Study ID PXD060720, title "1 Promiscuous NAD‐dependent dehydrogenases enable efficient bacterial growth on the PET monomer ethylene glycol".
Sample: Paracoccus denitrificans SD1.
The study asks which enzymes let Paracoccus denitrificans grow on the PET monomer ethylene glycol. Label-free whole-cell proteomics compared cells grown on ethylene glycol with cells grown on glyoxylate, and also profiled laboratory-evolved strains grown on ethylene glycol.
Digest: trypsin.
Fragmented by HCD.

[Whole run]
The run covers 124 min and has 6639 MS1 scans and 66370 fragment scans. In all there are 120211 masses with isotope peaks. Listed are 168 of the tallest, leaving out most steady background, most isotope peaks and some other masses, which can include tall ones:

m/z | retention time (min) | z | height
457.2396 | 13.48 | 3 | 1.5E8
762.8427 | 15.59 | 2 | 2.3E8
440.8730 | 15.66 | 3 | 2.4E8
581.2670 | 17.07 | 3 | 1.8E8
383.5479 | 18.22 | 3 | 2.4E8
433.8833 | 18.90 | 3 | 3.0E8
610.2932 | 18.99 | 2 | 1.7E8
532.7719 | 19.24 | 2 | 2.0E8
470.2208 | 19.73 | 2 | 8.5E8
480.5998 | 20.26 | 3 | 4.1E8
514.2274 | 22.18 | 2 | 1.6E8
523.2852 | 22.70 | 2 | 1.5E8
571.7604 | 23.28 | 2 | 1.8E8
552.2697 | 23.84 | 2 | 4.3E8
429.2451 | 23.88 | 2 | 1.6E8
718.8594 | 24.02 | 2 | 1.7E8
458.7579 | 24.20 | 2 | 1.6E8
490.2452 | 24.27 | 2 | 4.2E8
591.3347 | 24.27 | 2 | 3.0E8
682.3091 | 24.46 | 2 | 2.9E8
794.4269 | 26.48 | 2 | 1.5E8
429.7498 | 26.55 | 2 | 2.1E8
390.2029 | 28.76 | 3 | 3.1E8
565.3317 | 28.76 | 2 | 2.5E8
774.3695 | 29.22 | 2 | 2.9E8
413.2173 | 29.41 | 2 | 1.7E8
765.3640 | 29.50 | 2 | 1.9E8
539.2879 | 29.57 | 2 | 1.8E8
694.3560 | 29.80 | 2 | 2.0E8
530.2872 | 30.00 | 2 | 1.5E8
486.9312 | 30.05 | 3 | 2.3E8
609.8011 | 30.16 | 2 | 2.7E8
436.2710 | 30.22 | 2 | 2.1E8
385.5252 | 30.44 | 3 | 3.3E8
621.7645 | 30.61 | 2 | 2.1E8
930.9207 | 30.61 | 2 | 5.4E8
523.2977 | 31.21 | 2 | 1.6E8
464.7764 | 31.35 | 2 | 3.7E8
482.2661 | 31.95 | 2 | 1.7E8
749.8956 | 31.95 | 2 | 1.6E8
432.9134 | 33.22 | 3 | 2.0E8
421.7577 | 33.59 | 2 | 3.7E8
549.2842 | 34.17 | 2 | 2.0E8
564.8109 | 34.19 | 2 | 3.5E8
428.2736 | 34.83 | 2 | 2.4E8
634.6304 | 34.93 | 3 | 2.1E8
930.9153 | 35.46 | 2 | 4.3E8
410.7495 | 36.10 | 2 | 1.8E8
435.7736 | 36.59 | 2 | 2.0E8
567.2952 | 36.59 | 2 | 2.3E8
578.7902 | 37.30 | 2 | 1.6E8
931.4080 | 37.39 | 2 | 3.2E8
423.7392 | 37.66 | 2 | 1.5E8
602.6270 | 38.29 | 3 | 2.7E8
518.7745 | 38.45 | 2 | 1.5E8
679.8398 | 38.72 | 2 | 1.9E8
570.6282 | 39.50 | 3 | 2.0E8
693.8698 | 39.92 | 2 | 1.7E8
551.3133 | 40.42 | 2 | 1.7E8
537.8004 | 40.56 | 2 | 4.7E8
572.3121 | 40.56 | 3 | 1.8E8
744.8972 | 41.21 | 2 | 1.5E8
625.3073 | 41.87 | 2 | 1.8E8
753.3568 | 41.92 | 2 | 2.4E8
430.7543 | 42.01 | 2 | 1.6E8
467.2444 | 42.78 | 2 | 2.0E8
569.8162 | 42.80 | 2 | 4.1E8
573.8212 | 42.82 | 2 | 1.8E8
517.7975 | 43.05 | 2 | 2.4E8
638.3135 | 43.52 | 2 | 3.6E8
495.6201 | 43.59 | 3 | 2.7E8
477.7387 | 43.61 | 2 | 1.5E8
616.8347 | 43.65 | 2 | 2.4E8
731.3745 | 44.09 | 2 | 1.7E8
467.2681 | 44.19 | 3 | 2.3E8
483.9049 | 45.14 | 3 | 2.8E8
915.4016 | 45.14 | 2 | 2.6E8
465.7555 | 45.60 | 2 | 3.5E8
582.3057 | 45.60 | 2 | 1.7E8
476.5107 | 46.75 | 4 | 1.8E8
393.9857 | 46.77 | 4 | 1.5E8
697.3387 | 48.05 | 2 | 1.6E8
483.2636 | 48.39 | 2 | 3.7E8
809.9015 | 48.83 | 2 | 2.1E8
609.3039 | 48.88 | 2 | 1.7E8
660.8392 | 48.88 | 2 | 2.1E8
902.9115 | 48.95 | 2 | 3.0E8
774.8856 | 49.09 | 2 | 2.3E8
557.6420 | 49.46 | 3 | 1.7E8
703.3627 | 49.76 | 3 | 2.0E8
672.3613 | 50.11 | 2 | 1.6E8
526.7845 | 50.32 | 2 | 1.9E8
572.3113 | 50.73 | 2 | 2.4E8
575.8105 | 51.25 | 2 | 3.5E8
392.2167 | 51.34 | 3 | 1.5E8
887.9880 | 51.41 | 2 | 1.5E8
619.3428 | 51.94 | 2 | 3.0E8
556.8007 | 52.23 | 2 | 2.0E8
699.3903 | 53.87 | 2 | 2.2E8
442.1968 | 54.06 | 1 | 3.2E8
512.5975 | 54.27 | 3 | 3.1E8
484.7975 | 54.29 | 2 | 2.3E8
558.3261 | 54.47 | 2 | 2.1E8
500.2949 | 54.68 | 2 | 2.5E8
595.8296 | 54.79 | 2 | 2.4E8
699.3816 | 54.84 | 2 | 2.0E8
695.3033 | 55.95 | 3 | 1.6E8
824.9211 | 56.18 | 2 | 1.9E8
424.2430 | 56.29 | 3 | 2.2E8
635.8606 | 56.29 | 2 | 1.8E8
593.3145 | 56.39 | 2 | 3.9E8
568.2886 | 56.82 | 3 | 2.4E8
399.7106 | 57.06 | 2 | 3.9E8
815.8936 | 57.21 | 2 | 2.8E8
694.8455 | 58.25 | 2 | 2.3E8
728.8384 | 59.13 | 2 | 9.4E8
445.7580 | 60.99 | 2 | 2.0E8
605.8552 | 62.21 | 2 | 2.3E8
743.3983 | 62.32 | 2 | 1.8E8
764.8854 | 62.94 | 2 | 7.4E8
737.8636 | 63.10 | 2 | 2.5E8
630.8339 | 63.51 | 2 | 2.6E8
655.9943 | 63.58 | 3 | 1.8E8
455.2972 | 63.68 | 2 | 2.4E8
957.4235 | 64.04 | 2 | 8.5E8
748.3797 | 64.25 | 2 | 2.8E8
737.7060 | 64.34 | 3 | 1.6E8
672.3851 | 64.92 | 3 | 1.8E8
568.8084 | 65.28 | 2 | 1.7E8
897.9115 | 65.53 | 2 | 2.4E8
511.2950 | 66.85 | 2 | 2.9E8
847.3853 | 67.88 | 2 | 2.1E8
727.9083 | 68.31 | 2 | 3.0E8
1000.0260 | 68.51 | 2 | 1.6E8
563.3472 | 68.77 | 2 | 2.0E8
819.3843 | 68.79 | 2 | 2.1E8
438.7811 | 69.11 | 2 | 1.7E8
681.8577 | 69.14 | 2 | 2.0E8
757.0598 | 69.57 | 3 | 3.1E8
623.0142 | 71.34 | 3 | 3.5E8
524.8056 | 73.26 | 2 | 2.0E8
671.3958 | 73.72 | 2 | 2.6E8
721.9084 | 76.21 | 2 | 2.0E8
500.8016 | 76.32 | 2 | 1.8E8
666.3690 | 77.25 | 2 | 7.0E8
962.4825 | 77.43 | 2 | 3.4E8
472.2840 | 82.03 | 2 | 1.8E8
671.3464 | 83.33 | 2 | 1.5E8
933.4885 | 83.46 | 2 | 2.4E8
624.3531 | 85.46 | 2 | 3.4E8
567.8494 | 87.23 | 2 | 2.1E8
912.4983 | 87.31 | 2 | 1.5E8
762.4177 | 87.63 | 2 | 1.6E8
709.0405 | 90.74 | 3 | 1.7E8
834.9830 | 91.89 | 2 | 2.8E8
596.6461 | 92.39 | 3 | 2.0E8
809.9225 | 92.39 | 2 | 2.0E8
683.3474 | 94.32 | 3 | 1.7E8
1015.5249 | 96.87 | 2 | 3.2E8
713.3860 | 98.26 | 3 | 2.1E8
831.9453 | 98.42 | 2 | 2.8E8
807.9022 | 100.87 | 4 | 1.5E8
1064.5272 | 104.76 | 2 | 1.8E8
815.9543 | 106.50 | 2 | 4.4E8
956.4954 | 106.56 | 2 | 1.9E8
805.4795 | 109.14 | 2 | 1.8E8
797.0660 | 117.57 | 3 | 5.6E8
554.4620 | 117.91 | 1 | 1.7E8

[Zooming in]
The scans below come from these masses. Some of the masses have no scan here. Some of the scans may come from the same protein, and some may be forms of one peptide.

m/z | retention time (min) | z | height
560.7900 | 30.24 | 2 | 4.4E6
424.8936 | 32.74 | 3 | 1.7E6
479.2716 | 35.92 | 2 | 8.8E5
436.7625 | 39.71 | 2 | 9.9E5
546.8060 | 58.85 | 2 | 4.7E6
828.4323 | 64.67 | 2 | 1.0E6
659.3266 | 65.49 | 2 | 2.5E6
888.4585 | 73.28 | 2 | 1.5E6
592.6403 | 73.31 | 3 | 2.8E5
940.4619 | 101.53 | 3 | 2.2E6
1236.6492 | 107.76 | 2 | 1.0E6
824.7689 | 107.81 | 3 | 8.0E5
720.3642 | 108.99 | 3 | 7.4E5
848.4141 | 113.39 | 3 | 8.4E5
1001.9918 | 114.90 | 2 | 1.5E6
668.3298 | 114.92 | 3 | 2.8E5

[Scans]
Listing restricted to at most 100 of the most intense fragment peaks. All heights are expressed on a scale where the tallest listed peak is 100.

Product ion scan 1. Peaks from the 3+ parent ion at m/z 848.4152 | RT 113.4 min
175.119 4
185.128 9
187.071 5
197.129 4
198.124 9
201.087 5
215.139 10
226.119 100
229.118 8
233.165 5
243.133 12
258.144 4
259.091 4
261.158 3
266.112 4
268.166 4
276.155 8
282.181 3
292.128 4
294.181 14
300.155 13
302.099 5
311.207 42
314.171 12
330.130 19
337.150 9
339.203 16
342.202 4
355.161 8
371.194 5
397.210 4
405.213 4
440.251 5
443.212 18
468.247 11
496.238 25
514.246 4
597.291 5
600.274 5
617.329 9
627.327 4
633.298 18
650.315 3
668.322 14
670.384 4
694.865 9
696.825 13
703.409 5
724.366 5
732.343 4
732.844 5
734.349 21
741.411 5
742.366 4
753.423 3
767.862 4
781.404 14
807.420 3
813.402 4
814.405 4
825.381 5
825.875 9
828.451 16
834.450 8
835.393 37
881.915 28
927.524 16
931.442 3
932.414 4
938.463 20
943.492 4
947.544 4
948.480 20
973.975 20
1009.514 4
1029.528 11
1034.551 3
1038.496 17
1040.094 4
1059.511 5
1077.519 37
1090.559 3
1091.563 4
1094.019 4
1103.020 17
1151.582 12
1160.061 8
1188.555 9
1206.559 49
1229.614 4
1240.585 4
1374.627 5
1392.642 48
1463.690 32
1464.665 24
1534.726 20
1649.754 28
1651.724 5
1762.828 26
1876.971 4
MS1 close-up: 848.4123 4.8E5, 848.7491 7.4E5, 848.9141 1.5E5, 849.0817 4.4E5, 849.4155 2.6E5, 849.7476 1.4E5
Annotation: y2+ +EK at 276.16; y4+ +GY at 496.24; y5+ +H at 633.30; y6+ +T at 734.35; y7+ +T at 835.39; y8+ +L at 948.48; y9+ +E at 1077.52; y10+ +E at 1206.56; y11+ +W at 1392.64; y11++ at 696.83; y12+ +A at 1463.69; y12++ at 732.34; y13+ +A at 1534.73; y13++ at 767.86; y14+ +D at 1649.75; y14++ at 825.38; y15+ +L at 1762.83; y15++ at 881.92; y16++ +I at 938.46; y17++ +A at 973.98; y18++ +E at 1038.50; y19++ +E at 1103.02; b3+ +GPA at 226.12; b4+ +L at 339.20; b5+ +E at 468.25; b6+ +E at 597.29; b7+ +A at 668.32; b8+ +I at 781.40; b10+ +LD at 1009.51; b12+ +AA at 1151.58; y2-H2O+ at 258.14; y8-NH3+ at 931.44; y9-H2O+ at 1059.51; y10-H2O+ at 1188.56; y11-H2O+ at 1374.63; y19-H2O++ at 1094.02; b7-H2O+ at 650.32; a3+ at 198.12; a4+ at 311.21; a5+ at 440.25; AL internal at 185.13; DA internal at 187.07; LT-H2O internal at 197.13; EA internal at 201.09; LT internal at 215.14; LD internal at 229.12; LE internal at 243.13; EE internal at 259.09; PAL internal at 282.18; LDA internal at 300.16; ALE internal at 314.17; EEA internal at 330.13; ILD internal at 342.20; LDAA internal at 371.19; ALEE internal at 443.21; y12++ isotope at 732.84
Potential peptides:
  GPALEEAILDAAWEELTTHGYEK	almost certain, 99%
Protein: Transcriptional regulator, TetR family (Pden_0164, A1AYD7)

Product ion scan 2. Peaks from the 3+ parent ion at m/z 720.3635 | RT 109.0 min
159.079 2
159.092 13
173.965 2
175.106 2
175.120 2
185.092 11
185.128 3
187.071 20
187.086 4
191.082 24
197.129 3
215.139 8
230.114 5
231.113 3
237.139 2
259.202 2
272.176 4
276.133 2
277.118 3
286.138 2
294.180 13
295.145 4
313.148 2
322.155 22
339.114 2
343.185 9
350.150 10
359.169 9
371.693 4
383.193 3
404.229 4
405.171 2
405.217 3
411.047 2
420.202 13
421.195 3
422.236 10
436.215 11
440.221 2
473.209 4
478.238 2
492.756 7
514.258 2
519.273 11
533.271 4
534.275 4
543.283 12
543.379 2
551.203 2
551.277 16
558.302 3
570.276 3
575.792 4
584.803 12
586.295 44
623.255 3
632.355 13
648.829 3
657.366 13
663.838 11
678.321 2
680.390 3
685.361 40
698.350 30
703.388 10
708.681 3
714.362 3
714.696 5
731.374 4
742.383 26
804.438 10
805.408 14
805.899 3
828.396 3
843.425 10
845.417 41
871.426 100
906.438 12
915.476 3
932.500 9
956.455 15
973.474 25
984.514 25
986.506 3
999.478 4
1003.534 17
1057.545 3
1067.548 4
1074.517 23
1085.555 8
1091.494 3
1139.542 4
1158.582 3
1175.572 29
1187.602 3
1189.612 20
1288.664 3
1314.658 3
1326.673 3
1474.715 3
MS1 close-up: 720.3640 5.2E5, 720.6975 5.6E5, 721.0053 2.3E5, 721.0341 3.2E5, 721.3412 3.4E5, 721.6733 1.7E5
Annotation: y2+ +FK at 294.18; y3+ +Q at 422.24; y4+ +E at 551.28; y5+ +F at 698.35; y6+ +F at 845.42; y7+ +Q at 973.47; y8+ +T at 1074.52; y9+ +T at 1175.57; y10+ +L at 1288.66; y12+ +GE at 1474.72; b3+ +RSD at 359.17; b5+ +GG at 473.21; b6+ +L at 586.30; b7+ +V at 685.36; b7++ at 343.19; b8+ +G at 742.38; b8++ at 371.69; b9+ +E at 871.43; b9++ at 436.22; b10+ +L at 984.51; b10++ at 492.76; b11+ +T at 1085.56; b11++ at 543.28; b13+ +TQ at 1314.66; b14++ +F at 731.37; y3-H2O+ at 404.23; y3-NH3+ at 405.22; y4-H2O+ at 533.27; y6-NH3+ at 828.40; y7-NH3+ at 956.46; y7-H2O++ at 478.24; b11-H2O+ at 1067.55; b11-H2O++ at 534.28; b12-H2O++ at 584.80; b13-H2O++ at 648.83; a6+ at 558.30; a7+ at 657.37; a9+ at 843.43; precursor-H2O+++ at 714.36; precursor-NH3+++ at 714.70; GE internal at 187.07; LT-H2O internal at 197.13; LT internal at 215.14; TQ internal at 230.11; QF internal at 276.13; FE internal at 277.12; VGE internal at 286.14; FF internal at 295.15
Potential peptides:
  RSDGGLVGELTTQFFEQFK	almost certain, 99%
Protein: Transcriptional regulator, DeoR family (Pden_2619, A1B5B2)

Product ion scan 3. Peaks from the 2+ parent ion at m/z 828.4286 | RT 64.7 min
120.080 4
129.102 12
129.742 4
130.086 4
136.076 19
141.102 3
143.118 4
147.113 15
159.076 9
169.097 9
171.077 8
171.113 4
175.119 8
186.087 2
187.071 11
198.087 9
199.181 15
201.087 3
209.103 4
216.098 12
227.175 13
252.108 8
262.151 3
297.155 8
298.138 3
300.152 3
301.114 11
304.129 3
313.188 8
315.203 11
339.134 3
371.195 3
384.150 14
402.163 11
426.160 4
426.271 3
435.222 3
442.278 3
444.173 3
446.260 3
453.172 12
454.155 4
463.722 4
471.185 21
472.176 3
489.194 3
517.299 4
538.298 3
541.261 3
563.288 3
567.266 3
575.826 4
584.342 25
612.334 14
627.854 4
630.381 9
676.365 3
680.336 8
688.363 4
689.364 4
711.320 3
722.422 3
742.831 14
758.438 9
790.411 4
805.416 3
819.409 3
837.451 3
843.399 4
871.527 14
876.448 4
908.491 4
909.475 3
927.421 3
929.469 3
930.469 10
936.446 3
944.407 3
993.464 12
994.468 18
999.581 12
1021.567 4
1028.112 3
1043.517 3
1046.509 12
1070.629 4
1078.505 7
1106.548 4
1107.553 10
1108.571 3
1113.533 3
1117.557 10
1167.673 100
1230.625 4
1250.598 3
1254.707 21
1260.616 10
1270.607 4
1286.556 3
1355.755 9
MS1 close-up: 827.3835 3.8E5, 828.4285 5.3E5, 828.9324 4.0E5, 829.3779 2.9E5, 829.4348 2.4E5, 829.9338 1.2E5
Annotation: y1+ +K at 147.11; y4+ +DAL at 446.26; y5+ +A at 517.30; y6+ +L at 630.38; y7+ +Q at 758.44; y8+ +L at 871.53; y9+ +Q at 999.58; y10+ +A at 1070.63; y11+ +P at 1167.67; y11++ at 584.34; y12+ +S at 1254.71; y12++ at 627.85; y13+ +T at 1355.76; b2+ +DA at 187.07; b3+ +N at 301.11; b4+ +T at 402.16; b5+ +S at 489.19; y1-H2O+ at 129.10; y1-NH3+ at 130.09; y11-NH3++ at 575.83; b4-H2O+ at 384.15; b5-H2O+ at 471.19; a2+ at 159.08; PA-CO internal at 141.10; PA internal at 169.10; AN internal at 186.09; NT-H2O internal at 198.09; NT internal at 216.10; PAQ internal at 297.16; LADA internal at 371.20; PAQLQ internal at 538.30
Potential peptides:
  DANTSPAQLQLADALK	highly likely, 90%
Protein: Phosphate transport system permease protein PstA (Pden_4328, A1BA48)
Apparently also in the isolation window: IAGAIIAPLGDTSVSDR (2+, m/z 828.45): y1+ at 175.12; b4+ at 313.19; b5+ at 426.27; y10+ at 1046.51; y12+ at 1230.63

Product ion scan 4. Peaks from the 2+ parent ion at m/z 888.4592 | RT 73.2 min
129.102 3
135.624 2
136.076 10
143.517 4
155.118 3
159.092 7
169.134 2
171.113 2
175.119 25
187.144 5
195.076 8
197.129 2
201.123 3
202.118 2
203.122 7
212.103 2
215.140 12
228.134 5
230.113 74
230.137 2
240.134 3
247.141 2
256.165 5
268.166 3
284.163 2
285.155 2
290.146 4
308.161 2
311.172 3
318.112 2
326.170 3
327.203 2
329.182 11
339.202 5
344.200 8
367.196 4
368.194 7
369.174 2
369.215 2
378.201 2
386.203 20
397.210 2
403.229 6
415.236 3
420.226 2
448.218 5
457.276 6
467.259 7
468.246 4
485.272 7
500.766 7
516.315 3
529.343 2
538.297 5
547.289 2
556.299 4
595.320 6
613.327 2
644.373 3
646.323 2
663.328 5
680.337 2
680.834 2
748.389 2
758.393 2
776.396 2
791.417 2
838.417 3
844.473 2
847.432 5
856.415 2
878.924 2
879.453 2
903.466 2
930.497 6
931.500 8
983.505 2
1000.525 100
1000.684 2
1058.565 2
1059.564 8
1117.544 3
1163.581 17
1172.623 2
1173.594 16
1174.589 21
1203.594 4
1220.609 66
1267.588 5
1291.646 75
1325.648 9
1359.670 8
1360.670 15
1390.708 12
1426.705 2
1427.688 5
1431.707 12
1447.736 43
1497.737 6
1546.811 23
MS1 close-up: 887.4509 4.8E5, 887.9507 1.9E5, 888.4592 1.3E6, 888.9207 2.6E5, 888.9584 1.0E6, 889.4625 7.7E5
Annotation: y1+ +R at 175.12; y2+ +D at 290.15; y3+ +L at 403.23; y4+ +I at 516.32; y5+ +Q at 644.37; y7+ +MQ at 903.47; y8+ +P at 1000.53; y8++ at 500.77; y9+ +Y at 1163.58; y10+ +G at 1220.61; y11+ +A at 1291.65; y11++ at 646.32; y12+ +V at 1390.71; y13+ +G at 1447.74; y14+ +V at 1546.81; b2+ +TQ at 230.11; b3+ +V at 329.18; b4+ +G at 386.20; b5+ +V at 485.27; b7+ +AG at 613.33; b8+ +Y at 776.40; y8-NH3+ at 983.51; y10-NH3+ at 1203.59; b2-H2O+ at 212.10; b3-H2O+ at 311.17; b4-H2O+ at 368.19; b4-NH3+ at 369.17; b5-H2O+ at 467.26; b5-NH3+ at 468.25; b6-H2O+ at 538.30; b7-H2O+ at 595.32; b9-NH3+ at 856.42; a2+ at 202.12; a5+ at 457.28; precursor-H2O++ at 879.45; VA internal at 171.11; QV internal at 228.13; VGV internal at 256.17; QVG internal at 285.16; VGVA internal at 327.20; immonium Y at 136.08
Potential peptides:
  TQVGVAGYPMQQILDR	almost certain, 99%
Protein: Transcriptional regulator, TetR family (Pden_0164, A1AYD7)

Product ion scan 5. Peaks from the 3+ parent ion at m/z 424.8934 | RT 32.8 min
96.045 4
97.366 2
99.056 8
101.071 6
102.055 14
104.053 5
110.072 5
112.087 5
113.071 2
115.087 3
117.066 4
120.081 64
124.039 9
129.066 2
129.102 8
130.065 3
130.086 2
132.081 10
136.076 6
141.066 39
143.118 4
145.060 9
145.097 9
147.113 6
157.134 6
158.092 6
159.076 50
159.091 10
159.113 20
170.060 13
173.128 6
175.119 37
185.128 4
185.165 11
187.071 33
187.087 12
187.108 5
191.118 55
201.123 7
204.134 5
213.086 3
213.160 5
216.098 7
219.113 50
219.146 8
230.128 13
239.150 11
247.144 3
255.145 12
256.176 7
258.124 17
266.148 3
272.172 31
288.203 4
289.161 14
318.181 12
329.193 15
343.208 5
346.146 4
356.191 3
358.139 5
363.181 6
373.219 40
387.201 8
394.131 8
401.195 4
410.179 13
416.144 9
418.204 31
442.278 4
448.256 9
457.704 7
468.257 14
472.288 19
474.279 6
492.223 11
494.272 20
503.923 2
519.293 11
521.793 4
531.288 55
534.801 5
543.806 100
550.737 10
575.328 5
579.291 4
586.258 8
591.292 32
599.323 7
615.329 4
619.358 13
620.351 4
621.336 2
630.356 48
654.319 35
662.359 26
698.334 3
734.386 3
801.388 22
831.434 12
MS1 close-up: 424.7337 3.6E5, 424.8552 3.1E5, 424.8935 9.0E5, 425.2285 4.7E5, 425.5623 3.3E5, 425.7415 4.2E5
Annotation: y1+ +R at 175.12; y2+ +P at 272.17; y3+ +T at 373.22; y4+ +V at 472.29; y5+ +F at 619.36; y6+ +D at 734.39; y7+ +P at 831.43; y8++ +R at 494.27; y9++ +V at 543.81; b2+ +GE at 187.07; b6+ at 654.32; b7+ +F at 801.39; b7++ at 401.20; y1-NH3+ at 158.09; y2-NH3+ at 255.15; y3-NH3+ at 356.19; y9-H2O++ at 534.80; y10-H2O++ at 599.32; a2+ at 159.08; VRPD internal at 468.26; immonium E at 102.06; immonium R-NH3 at 112.09; immonium F at 120.08
Potential peptides:
  GEVRPDFVTPR	almost certain, 99%
Protein: Transcriptional regulator, TetR family (Pden_0164, A1AYD7)

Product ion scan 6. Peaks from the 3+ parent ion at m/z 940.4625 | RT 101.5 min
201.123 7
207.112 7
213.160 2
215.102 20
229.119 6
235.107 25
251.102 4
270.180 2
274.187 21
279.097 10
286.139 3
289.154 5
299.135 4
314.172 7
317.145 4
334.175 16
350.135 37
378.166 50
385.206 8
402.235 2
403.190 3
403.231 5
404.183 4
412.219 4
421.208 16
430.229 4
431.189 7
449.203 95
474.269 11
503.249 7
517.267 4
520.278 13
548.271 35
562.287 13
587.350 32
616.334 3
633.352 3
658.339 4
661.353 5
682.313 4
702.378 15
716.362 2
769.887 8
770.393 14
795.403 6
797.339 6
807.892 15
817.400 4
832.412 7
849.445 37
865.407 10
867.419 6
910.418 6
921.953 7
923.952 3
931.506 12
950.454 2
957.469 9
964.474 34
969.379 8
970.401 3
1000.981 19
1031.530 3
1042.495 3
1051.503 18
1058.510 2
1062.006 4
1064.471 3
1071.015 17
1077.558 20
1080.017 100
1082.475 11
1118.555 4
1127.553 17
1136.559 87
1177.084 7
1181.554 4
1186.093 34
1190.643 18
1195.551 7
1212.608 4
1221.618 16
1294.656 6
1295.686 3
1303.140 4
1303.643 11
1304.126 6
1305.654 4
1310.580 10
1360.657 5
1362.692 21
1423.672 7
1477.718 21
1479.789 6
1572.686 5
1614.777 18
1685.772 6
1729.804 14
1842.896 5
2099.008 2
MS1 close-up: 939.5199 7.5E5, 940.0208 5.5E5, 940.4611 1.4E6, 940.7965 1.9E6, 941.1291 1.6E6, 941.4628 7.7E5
Annotation: y2+ +VR at 274.19; y3+ +E at 403.23; y4+ +A at 474.27; y5+ +L at 587.35; y6+ +D at 702.38; y7+ +F at 849.45; y8+ +D at 964.47; y9+ +L at 1077.56; y10+ +L at 1190.64; y12+ +GD at 1362.69; y13+ +D at 1477.72; y14+ +H at 1614.78; y14++ at 807.89; y15+ +D at 1729.80; y15++ at 865.41; y16+ +L at 1842.90; y16++ at 921.95; y17++ +A at 957.47; y18++ +S at 1000.98; y19++ +T at 1051.50; y20++ +G at 1080.02; y21++ +I at 1136.56; y22++ +V at 1186.09; y23++ +A at 1221.62; y24++ +Y at 1303.14; y25++ +D at 1360.66; b2+ +VD at 215.10; b3+ +Y at 378.17; b4+ +A at 449.20; b5+ +V at 548.27; b6+ +I at 661.35; y7-NH3+ at 832.41; y19-H2O++ at 1042.50; y20-H2O++ at 1071.02; y21-H2O++ at 1127.55; y22-H2O++ at 1177.08; y23-H2O++ at 1212.61; b4-H2O+ at 431.19; a4+ at 421.21; a5+ at 520.28; LD-CO internal at 201.12; YA-CO internal at 207.11; VI internal at 213.16; LD internal at 229.12; YA internal at 235.11; DY-CO internal at 251.10; VIG internal at 270.18; DY internal at 279.10; GDL internal at 286.14; LAE internal at 314.17; GTSA internal at 317.15; YAV internal at 334.18; DYA internal at 350.14; y24++ isotope at 1303.64
Potential peptides:
  VDYAVIGTSALDHDGDLLDFDLAEVR	almost certain, 99%
Protein: Transcriptional regulator, DeoR family (Pden_2619, A1B5B2)

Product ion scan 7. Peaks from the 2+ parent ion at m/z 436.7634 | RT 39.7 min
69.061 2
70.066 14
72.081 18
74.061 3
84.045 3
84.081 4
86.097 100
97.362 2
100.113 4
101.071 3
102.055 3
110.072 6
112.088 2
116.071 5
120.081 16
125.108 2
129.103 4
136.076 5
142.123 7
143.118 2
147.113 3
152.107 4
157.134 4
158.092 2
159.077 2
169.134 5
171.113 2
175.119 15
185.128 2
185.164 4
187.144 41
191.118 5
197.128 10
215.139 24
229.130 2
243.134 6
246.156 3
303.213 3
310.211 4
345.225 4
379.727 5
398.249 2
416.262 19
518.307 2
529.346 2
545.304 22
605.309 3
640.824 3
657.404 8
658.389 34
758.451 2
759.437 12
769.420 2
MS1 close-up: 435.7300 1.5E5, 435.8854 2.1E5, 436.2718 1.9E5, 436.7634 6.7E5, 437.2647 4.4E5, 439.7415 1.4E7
Annotation: y1+ +R at 175.12; y2+ +A at 246.16; y3+ +V at 345.23; y4+ +A at 416.26; y5+ +E at 545.30; y6+ +L at 658.39; y7+ +T at 759.44; b2+ +LT at 215.14; y1-NH3+ at 158.09; y2-NH3+ at 229.13; y4-H2O+ at 398.25; b2-H2O+ at 197.13; b3-H2O+ at 310.21; a2+ at 187.14; AV-CO internal at 143.12; AV internal at 171.11; LE internal at 243.13; immonium V at 72.08; immonium T at 74.06; immonium E-H2O at 84.05; immonium L/I at 86.10; immonium E at 102.06; immonium R-NH3 at 112.09
Potential peptides:
  LTLEAVAR	almost certain, 99%
Protein: Transcriptional regulator, TetR family (Pden_0164, A1AYD7)

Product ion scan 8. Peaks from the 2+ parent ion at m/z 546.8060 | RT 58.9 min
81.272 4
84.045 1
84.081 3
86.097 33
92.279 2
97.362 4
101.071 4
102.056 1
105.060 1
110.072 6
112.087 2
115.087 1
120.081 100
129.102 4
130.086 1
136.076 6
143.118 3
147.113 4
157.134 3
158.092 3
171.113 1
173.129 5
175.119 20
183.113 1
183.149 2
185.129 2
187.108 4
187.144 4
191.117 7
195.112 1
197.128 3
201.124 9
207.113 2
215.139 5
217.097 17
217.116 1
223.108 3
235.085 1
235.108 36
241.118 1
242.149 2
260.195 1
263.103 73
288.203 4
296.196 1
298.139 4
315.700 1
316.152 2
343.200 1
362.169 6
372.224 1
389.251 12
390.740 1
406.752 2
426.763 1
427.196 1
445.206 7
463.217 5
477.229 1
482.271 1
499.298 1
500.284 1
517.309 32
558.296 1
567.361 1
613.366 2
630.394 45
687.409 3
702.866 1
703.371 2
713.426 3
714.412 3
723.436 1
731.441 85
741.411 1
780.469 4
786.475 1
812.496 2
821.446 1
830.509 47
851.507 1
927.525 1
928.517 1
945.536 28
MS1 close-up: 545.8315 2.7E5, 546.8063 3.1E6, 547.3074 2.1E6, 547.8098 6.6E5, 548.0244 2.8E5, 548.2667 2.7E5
Annotation: y1+ +R at 175.12; y2+ +I at 288.20; y3+ +T at 389.25; y4+ +Q at 517.31; y5+ +L at 630.39; y5++ at 315.70; y6+ +T at 731.44; y7+ +V at 830.51; y8+ +D at 945.54; b2+ +FD at 263.10; b3+ +V at 362.17; b4+ +T at 463.22; y1-NH3+ at 158.09; y3-NH3+ at 372.22; y4-H2O+ at 499.30; y4-NH3+ at 500.28; y5-NH3+ at 613.37; y6-H2O+ at 713.43; y6-NH3+ at 714.41; y7-H2O+ at 812.50; y7-H2O++ at 406.75; y8-H2O+ at 927.53; y8-NH3+ at 928.52; b4-H2O+ at 445.21; b5-H2O+ at 558.30; a2+ at 235.11; VT-CO internal at 173.13; VT-H2O internal at 183.11; TL-CO internal at 187.14; TL-H2O internal at 197.13; VT internal at 201.12; TL internal at 215.14; LQ internal at 242.15; DVT-H2O internal at 298.14; DVT internal at 316.15; TLQ internal at 343.20; immonium Q-NH3 at 84.05; immonium L/I at 86.10; immonium Q at 101.07; immonium R-NH3 at 112.09; immonium F at 120.08
Potential peptides:
  FDVTLQTIR	almost certain, 99%
Protein: Transcriptional regulator, DeoR family (Pden_2619, A1B5B2)

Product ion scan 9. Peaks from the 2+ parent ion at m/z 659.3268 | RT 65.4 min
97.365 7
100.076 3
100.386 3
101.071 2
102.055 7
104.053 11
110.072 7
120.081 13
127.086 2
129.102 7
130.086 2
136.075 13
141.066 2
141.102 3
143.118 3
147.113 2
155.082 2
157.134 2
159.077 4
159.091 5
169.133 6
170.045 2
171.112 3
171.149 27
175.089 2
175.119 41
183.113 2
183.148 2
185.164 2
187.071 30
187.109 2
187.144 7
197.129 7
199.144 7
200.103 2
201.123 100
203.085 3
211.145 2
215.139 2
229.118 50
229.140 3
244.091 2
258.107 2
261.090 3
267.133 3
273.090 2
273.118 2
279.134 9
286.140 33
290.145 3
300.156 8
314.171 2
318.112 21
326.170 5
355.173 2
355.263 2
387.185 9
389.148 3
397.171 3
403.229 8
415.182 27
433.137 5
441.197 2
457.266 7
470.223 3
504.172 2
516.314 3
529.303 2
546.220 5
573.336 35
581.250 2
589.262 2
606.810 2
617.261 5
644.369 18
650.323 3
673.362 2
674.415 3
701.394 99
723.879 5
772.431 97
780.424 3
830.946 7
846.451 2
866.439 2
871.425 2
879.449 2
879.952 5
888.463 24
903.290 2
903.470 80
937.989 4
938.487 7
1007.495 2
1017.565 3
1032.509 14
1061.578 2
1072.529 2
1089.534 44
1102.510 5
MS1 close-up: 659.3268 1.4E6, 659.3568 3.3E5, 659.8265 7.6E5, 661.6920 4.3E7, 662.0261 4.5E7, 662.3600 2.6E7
Annotation: y1+ +R at 175.12; y2+ +D at 290.15; y3+ +L at 403.23; y4+ +L at 516.31; y5+ +G at 573.34; y6+ +A at 644.37; y7+ +G at 701.39; y8+ +A at 772.43; y9+ +M at 903.47; y10+ +E at 1032.51; y11+ +G at 1089.53; b2+ +DL at 229.12; b3+ +G at 286.14; b4+ +E at 415.18; b5+ +M at 546.22; b6+ +A at 617.26; y2-NH3+ at 273.12; b4-H2O+ at 397.17; a2+ at 201.12; a4+ at 387.19; a6+ at 589.26; precursor-H2O++ at 650.32; LG-CO internal at 143.12; GE-CO internal at 159.08; LG internal at 171.11; MA-CO internal at 175.09; GE internal at 187.07; AGA internal at 200.10; MA internal at 203.09; EM internal at 261.09; LGE internal at 300.16; GEM internal at 318.11; GEMA internal at 389.15; immonium E at 102.06; immonium M at 104.05
Potential peptides:
  DLGEMAGAGLLDR	almost certain, 99%
Protein: Transcriptional regulator, DeoR family (Pden_2619, A1B5B2)

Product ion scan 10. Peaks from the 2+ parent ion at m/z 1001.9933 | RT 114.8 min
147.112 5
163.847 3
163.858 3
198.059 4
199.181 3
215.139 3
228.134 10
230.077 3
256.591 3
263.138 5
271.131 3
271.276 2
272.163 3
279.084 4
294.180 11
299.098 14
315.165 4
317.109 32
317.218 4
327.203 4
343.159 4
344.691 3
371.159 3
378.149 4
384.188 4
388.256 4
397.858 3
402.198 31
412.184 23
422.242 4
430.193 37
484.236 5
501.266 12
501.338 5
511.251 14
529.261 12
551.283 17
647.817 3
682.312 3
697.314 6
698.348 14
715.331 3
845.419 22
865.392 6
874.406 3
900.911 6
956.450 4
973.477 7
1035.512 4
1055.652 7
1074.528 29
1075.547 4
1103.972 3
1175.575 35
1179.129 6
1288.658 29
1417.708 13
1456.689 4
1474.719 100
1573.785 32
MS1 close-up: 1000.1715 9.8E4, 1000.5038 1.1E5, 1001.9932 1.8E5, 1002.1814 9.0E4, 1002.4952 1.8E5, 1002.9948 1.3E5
Relative to scan 2, the neutral mass is about 156.10 Da lighter. Recurring here: that scan's y4+, y5+, y6+, y7+, y8+, y9+, y10+ and y12+. Moved by the same mass: scan 2's b5+ to 317.11 (b4+ here), b6+ to 430.19 (b5+ here), b7+ to 529.26 (b6+ here), b9+ to 715.33 (b8+ here).
Annotation: y1+ +K at 147.11; y2+ +F at 294.18; y3+ +Q at 422.24; y4+ +E at 551.28; y5+ +F at 698.35; y6+ +F at 845.42; y7+ +Q at 973.48; y8+ +T at 1074.53; y9+ +T at 1175.58; y10+ +L at 1288.66; y11+ +E at 1417.71; y12+ +G at 1474.72; y13+ +V at 1573.79; b4+ at 317.11; b5+ +L at 430.19; b6+ +V at 529.26; b8+ +GE at 715.33; y7-NH3+ at 956.45; b4-H2O+ at 299.10; b5-H2O+ at 412.18; b6-H2O+ at 511.25; b8-H2O+ at 697.31; a5+ at 402.20; a6+ at 501.27; LT internal at 215.14; GGL internal at 228.13; DGG internal at 230.08; GGLV internal at 327.20; DGGL internal at 343.16
Potential peptides:
  SDGGLVGELTTQFFEQFK	almost certain, 99%
Protein: Transcriptional regulator, DeoR family (Pden_2619, A1B5B2)
Apparently also in the isolation window: M(+15.99)MVMHAINREEIEEAFAGEIIALAGLK (3+, m/z 1001.51): b2+ at 279.08; y3+ at 317.22; b3+ at 378.15; y4+ at 388.26; y5+ at 501.34; y11+ at 1055.65

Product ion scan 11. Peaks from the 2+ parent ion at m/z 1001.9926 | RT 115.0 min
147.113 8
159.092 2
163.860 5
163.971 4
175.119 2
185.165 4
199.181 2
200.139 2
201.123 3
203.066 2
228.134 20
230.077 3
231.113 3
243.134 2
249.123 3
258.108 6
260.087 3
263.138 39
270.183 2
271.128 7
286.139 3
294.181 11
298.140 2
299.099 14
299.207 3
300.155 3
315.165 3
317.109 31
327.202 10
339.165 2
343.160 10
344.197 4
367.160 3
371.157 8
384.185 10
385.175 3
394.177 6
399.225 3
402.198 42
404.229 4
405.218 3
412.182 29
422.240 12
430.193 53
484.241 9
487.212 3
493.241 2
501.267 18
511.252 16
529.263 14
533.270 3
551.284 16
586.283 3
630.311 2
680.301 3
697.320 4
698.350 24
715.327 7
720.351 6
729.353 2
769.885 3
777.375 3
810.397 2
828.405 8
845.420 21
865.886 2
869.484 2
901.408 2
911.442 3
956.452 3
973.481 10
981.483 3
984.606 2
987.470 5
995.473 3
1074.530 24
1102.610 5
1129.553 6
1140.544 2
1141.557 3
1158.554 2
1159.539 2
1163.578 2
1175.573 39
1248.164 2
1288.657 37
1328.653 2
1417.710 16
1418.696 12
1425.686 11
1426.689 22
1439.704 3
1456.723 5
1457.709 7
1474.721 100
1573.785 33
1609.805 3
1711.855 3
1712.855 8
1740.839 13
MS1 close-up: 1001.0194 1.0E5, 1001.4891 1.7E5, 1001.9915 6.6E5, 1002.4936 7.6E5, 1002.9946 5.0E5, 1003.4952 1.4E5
The same precursor as scan 10 and at about the same time. The peaks in common include that scan's y6+, y7+, y8+, y9+, y10+, y11+, y12+ and y13+.
Annotation: y1+ +K at 147.11; y2+ +F at 294.18; y3+ +Q at 422.24; y4+ +E at 551.28; y5+ +F at 698.35; y6+ +F at 845.42; y7+ +Q at 973.48; y8+ +T at 1074.53; y9+ +T at 1175.57; y10+ +L at 1288.66; y11+ +E at 1417.71; y12+ +G at 1474.72; y13+ +V at 1573.79; b2+ +SD at 203.07; b3+ +G at 260.09; b4+ +G at 317.11; b5+ +L at 430.19; b6+ +V at 529.26; b7+ +G at 586.28; b8+ +E at 715.33; b9+ +L at 828.41; b12+ +TTQ at 1158.55; y3-H2O+ at 404.23; y3-NH3+ at 405.22; y4-H2O+ at 533.27; y7-NH3+ at 956.45; y12-H2O+ at 1456.72; y12-NH3+ at 1457.71; y12-NH3++ at 729.35; b4-H2O+ at 299.10; b5-H2O+ at 412.18; b6-H2O+ at 511.25; b8-H2O+ at 697.32; b9-H2O+ at 810.40; b10-H2O+ at 911.44; b12-H2O+ at 1140.54; a5+ at 402.20; a6+ at 501.27; GGL internal at 228.13; DGG internal at 230.08; EL internal at 243.13; EQ internal at 258.11; GLV internal at 270.18; VGE internal at 286.14; GEL internal at 300.16; GGLV internal at 327.20; DGGL internal at 343.16; LVGE internal at 399.23; b12-H2O+ isotope at 1141.56
Potential peptides:
  SDGGLVGELTTQFFEQFK	almost certain, 99%
Protein: Transcriptional regulator, DeoR family (Pden_2619, A1B5B2)

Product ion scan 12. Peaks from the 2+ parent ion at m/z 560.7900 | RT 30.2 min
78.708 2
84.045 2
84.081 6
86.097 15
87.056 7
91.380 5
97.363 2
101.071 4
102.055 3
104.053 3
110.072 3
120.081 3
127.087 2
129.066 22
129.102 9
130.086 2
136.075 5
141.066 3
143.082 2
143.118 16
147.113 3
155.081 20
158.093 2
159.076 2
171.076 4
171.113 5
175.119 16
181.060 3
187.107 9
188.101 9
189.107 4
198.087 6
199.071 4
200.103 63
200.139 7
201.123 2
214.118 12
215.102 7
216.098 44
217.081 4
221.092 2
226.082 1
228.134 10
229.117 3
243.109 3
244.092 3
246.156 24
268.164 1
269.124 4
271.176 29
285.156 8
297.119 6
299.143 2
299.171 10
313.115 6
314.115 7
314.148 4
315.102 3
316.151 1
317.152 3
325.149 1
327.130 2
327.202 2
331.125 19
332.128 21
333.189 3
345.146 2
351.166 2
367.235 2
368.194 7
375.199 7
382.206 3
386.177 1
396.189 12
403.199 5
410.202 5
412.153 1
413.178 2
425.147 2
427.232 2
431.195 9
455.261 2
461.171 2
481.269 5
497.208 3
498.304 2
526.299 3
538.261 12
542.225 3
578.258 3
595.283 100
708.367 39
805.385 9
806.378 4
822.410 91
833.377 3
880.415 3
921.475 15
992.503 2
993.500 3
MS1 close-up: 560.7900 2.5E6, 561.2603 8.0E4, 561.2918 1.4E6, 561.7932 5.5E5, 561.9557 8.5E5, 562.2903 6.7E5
Annotation: y1+ +R at 175.12; y2+ +A at 246.16; y3+ +E at 375.20; y4+ +Y at 538.26; y5+ +G at 595.28; y6+ +L at 708.37; y7+ +N at 822.41; y8+ +V at 921.48; b2+ +AG at 129.07; b3+ +A at 200.10; b4+ +V at 299.17; b6+ +NL at 526.30; y1-NH3+ at 158.09; y5-NH3+ at 578.26; y7-NH3+ at 805.39; y7-NH3++ at 403.20; b5-NH3+ at 396.19; a2+ at 101.07; a4+ at 271.18; a6+ at 498.30; AV-CO internal at 143.12; AV internal at 171.11; NL-CO internal at 200.14; VN internal at 214.12; GY internal at 221.09; NL internal at 228.13; AVN internal at 285.16; VNL internal at 327.20; immonium E-H2O at 84.05; immonium L/I at 86.10; immonium N at 87.06; immonium E at 102.06; immonium Y at 136.08
Potential peptides:
  AGAVNLGYEAR	almost certain, 99%
Protein: Transcriptional regulator, DeoR family (Pden_2619, A1B5B2)

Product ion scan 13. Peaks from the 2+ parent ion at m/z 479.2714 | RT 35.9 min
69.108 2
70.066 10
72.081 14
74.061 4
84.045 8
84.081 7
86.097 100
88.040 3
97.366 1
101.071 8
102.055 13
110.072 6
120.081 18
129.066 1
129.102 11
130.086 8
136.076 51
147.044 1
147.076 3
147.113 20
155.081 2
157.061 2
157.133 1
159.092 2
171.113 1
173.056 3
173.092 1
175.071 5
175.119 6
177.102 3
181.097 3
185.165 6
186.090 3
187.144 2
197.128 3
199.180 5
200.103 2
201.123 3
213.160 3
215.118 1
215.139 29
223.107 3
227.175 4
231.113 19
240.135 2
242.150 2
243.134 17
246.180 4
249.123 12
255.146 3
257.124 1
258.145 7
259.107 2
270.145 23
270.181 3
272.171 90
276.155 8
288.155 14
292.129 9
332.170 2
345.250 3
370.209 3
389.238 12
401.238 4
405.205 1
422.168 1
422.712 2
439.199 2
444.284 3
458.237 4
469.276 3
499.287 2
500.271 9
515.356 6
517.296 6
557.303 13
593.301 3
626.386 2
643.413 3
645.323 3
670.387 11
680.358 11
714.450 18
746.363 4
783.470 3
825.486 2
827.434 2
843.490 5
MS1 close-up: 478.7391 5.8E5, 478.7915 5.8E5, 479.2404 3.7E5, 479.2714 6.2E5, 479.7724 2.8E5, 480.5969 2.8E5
Annotation: y1+ +R at 175.12; y2+ +P at 272.17; y4+ +AD at 458.24; y5+ +V at 557.30; y6+ +L at 670.39; y7+ +L at 783.47; b2+ +SS at 175.07; b3+ +L at 288.16; b4+ +L at 401.24; y2-NH3+ at 255.15; b2-H2O+ at 157.06; b3-H2O+ at 270.15; a2+ at 147.08; VA internal at 171.11; LV-CO internal at 185.17; LL-CO internal at 199.18; SL internal at 201.12; LV internal at 213.16; LL internal at 227.18; immonium P at 70.07; immonium V at 72.08; immonium L/I at 86.10; immonium D at 88.04
Potential peptides:
  SSLLVADPR	almost certain, 99%
Protein: Phosphate transport system permease protein PstA (Pden_4328, A1BA48)
Apparently also in the isolation window: LEAQGLVVK (2+, m/z 478.79): y1+ at 147.11; b2+ at 243.13; y2+ at 246.18; y3+ at 345.25; y5+ at 515.36; y6+ at 643.41; y7+ at 714.45; y8+ at 843.49

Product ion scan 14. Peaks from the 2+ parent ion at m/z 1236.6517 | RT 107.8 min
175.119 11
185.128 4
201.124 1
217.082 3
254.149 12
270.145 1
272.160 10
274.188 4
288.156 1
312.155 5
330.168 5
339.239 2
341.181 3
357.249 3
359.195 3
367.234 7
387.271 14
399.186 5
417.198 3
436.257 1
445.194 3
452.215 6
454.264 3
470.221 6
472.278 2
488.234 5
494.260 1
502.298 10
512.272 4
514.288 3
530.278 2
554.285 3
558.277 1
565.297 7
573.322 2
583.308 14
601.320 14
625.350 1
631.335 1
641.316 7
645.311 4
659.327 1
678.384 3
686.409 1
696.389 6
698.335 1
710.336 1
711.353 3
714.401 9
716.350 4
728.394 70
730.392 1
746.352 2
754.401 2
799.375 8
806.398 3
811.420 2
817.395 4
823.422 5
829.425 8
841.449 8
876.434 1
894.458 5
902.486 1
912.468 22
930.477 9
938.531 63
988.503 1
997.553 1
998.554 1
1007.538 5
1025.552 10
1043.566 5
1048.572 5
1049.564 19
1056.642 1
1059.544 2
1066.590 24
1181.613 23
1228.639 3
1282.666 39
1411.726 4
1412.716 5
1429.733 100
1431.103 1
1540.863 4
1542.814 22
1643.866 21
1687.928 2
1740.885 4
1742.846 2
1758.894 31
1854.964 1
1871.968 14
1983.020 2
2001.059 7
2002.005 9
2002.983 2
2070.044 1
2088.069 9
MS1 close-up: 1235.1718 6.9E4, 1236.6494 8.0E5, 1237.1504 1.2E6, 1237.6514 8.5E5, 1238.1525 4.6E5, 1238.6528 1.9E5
Annotation: y1+ +R at 175.12; y2+ +V at 274.19; y3+ +L at 387.27; y4+ +D at 502.30; y5+ +E at 631.34; y6+ +P at 728.39; y8+ +PL at 938.53; y9+ +Q at 1066.59; y10+ +D at 1181.61; y11+ +T at 1282.67; y12+ +F at 1429.73; y13+ +I at 1542.81; y14+ +T at 1643.87; y15+ +D at 1758.89; y16+ +L at 1871.97; y18+ +SE at 2088.07; b2+ +IA at 185.13; b3+ +S at 272.16; b5+ +LS at 472.28; b6+ +E at 601.32; b7+ +L at 714.40; b8+ +D at 829.43; b9+ +T at 930.48; b10+ +I at 1043.57; y9-H2O+ at 1048.57; y9-NH3+ at 1049.56; y12-H2O+ at 1411.73; y12-NH3+ at 1412.72; y15-H2O+ at 1740.89; y16-NH3+ at 1854.96; y17-H2O+ at 1983.02; y18-H2O+ at 2070.04; b3-H2O+ at 254.15; b4-H2O+ at 367.23; b5-H2O+ at 454.26; b6-H2O+ at 583.31; b7-H2O+ at 696.39; b8-H2O+ at 811.42; b9-H2O+ at 912.47; b10-H2O+ at 1025.55; a6+ at 573.32; a7+ at 686.41; a9+ at 902.49; SL internal at 201.12; SE internal at 217.08; SLS-H2O internal at 270.15; SLS internal at 288.16; LSE-H2O internal at 312.16; LSE internal at 330.17; ASLS internal at 359.20; SLSE internal at 417.20; QPLP internal at 436.26; SELD internal at 445.19; PEDLV internal at 554.29
Potential peptides:
  IASLSELDTIFTDQPLPEDLVR	almost certain, 99%
Protein: Transcriptional regulator, DeoR family (Pden_2619, A1B5B2)

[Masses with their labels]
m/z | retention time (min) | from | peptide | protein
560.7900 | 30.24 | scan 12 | AGAVNLGYEAR | Transcriptional regulator, DeoR family (A1B5B2)
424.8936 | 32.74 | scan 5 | GEVRPDFVTPR | Transcriptional regulator, TetR family (A1AYD7)
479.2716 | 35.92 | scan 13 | SSLLVADPR | Phosphate transport system permease protein PstA (A1BA48)
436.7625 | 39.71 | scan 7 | LTLEAVAR | Transcriptional regulator, TetR family (A1AYD7)
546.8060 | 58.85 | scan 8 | FDVTLQTIR | Transcriptional regulator, DeoR family (A1B5B2)
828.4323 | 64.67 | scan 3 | DANTSPAQLQLADALK | Phosphate transport system permease protein PstA (A1BA48)
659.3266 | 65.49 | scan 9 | DLGEMAGAGLLDR | Transcriptional regulator, DeoR family (A1B5B2)
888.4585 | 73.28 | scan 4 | TQVGVAGYPMQQILDR | Transcriptional regulator, TetR family (A1AYD7)
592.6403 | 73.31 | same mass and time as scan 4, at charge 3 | TQVGVAGYPMQQILDR | Transcriptional regulator, TetR family (A1AYD7)
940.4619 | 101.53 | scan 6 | VDYAVIGTSALDHDGDLLDFDLAEVR | Transcriptional regulator, DeoR family (A1B5B2)
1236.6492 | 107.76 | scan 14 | IASLSELDTIFTDQPLPEDLVR | Transcriptional regulator, DeoR family (A1B5B2)
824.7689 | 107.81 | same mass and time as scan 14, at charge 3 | IASLSELDTIFTDQPLPEDLVR | Transcriptional regulator, DeoR family (A1B5B2)
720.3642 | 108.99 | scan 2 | RSDGGLVGELTTQFFEQFK | Transcriptional regulator, DeoR family (A1B5B2)
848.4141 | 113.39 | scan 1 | GPALEEAILDAAWEELTTHGYEK | Transcriptional regulator, TetR family (A1AYD7)
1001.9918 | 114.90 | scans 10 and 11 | SDGGLVGELTTQFFEQFK | Transcriptional regulator, DeoR family (A1B5B2)
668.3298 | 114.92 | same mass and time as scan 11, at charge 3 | SDGGLVGELTTQFFEQFK | Transcriptional regulator, DeoR family (A1B5B2)

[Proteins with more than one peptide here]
- Scans 1, 4, 5 and 7: 4 peptides of Transcriptional regulator, TetR family (Pden_0164, A1AYD7). These scans cover residues 16-46, 129-144 and 149-159 of its 208 residues.
- Scans 2, 6, 8, 9, 10, 11, 12 and 14: 7 peptides of Transcriptional regulator, DeoR family (Pden_2619, A1B5B2). These scans cover residues 29-37, 39-51, 60-70, 146-190 and 219-240 of its 256 residues.
- Scans 3 and 13: 2 peptides of Phosphate transport system permease protein PstA (Pden_4328, A1BA48). These scans cover residues 13-21 and 177-192 of its 447 residues.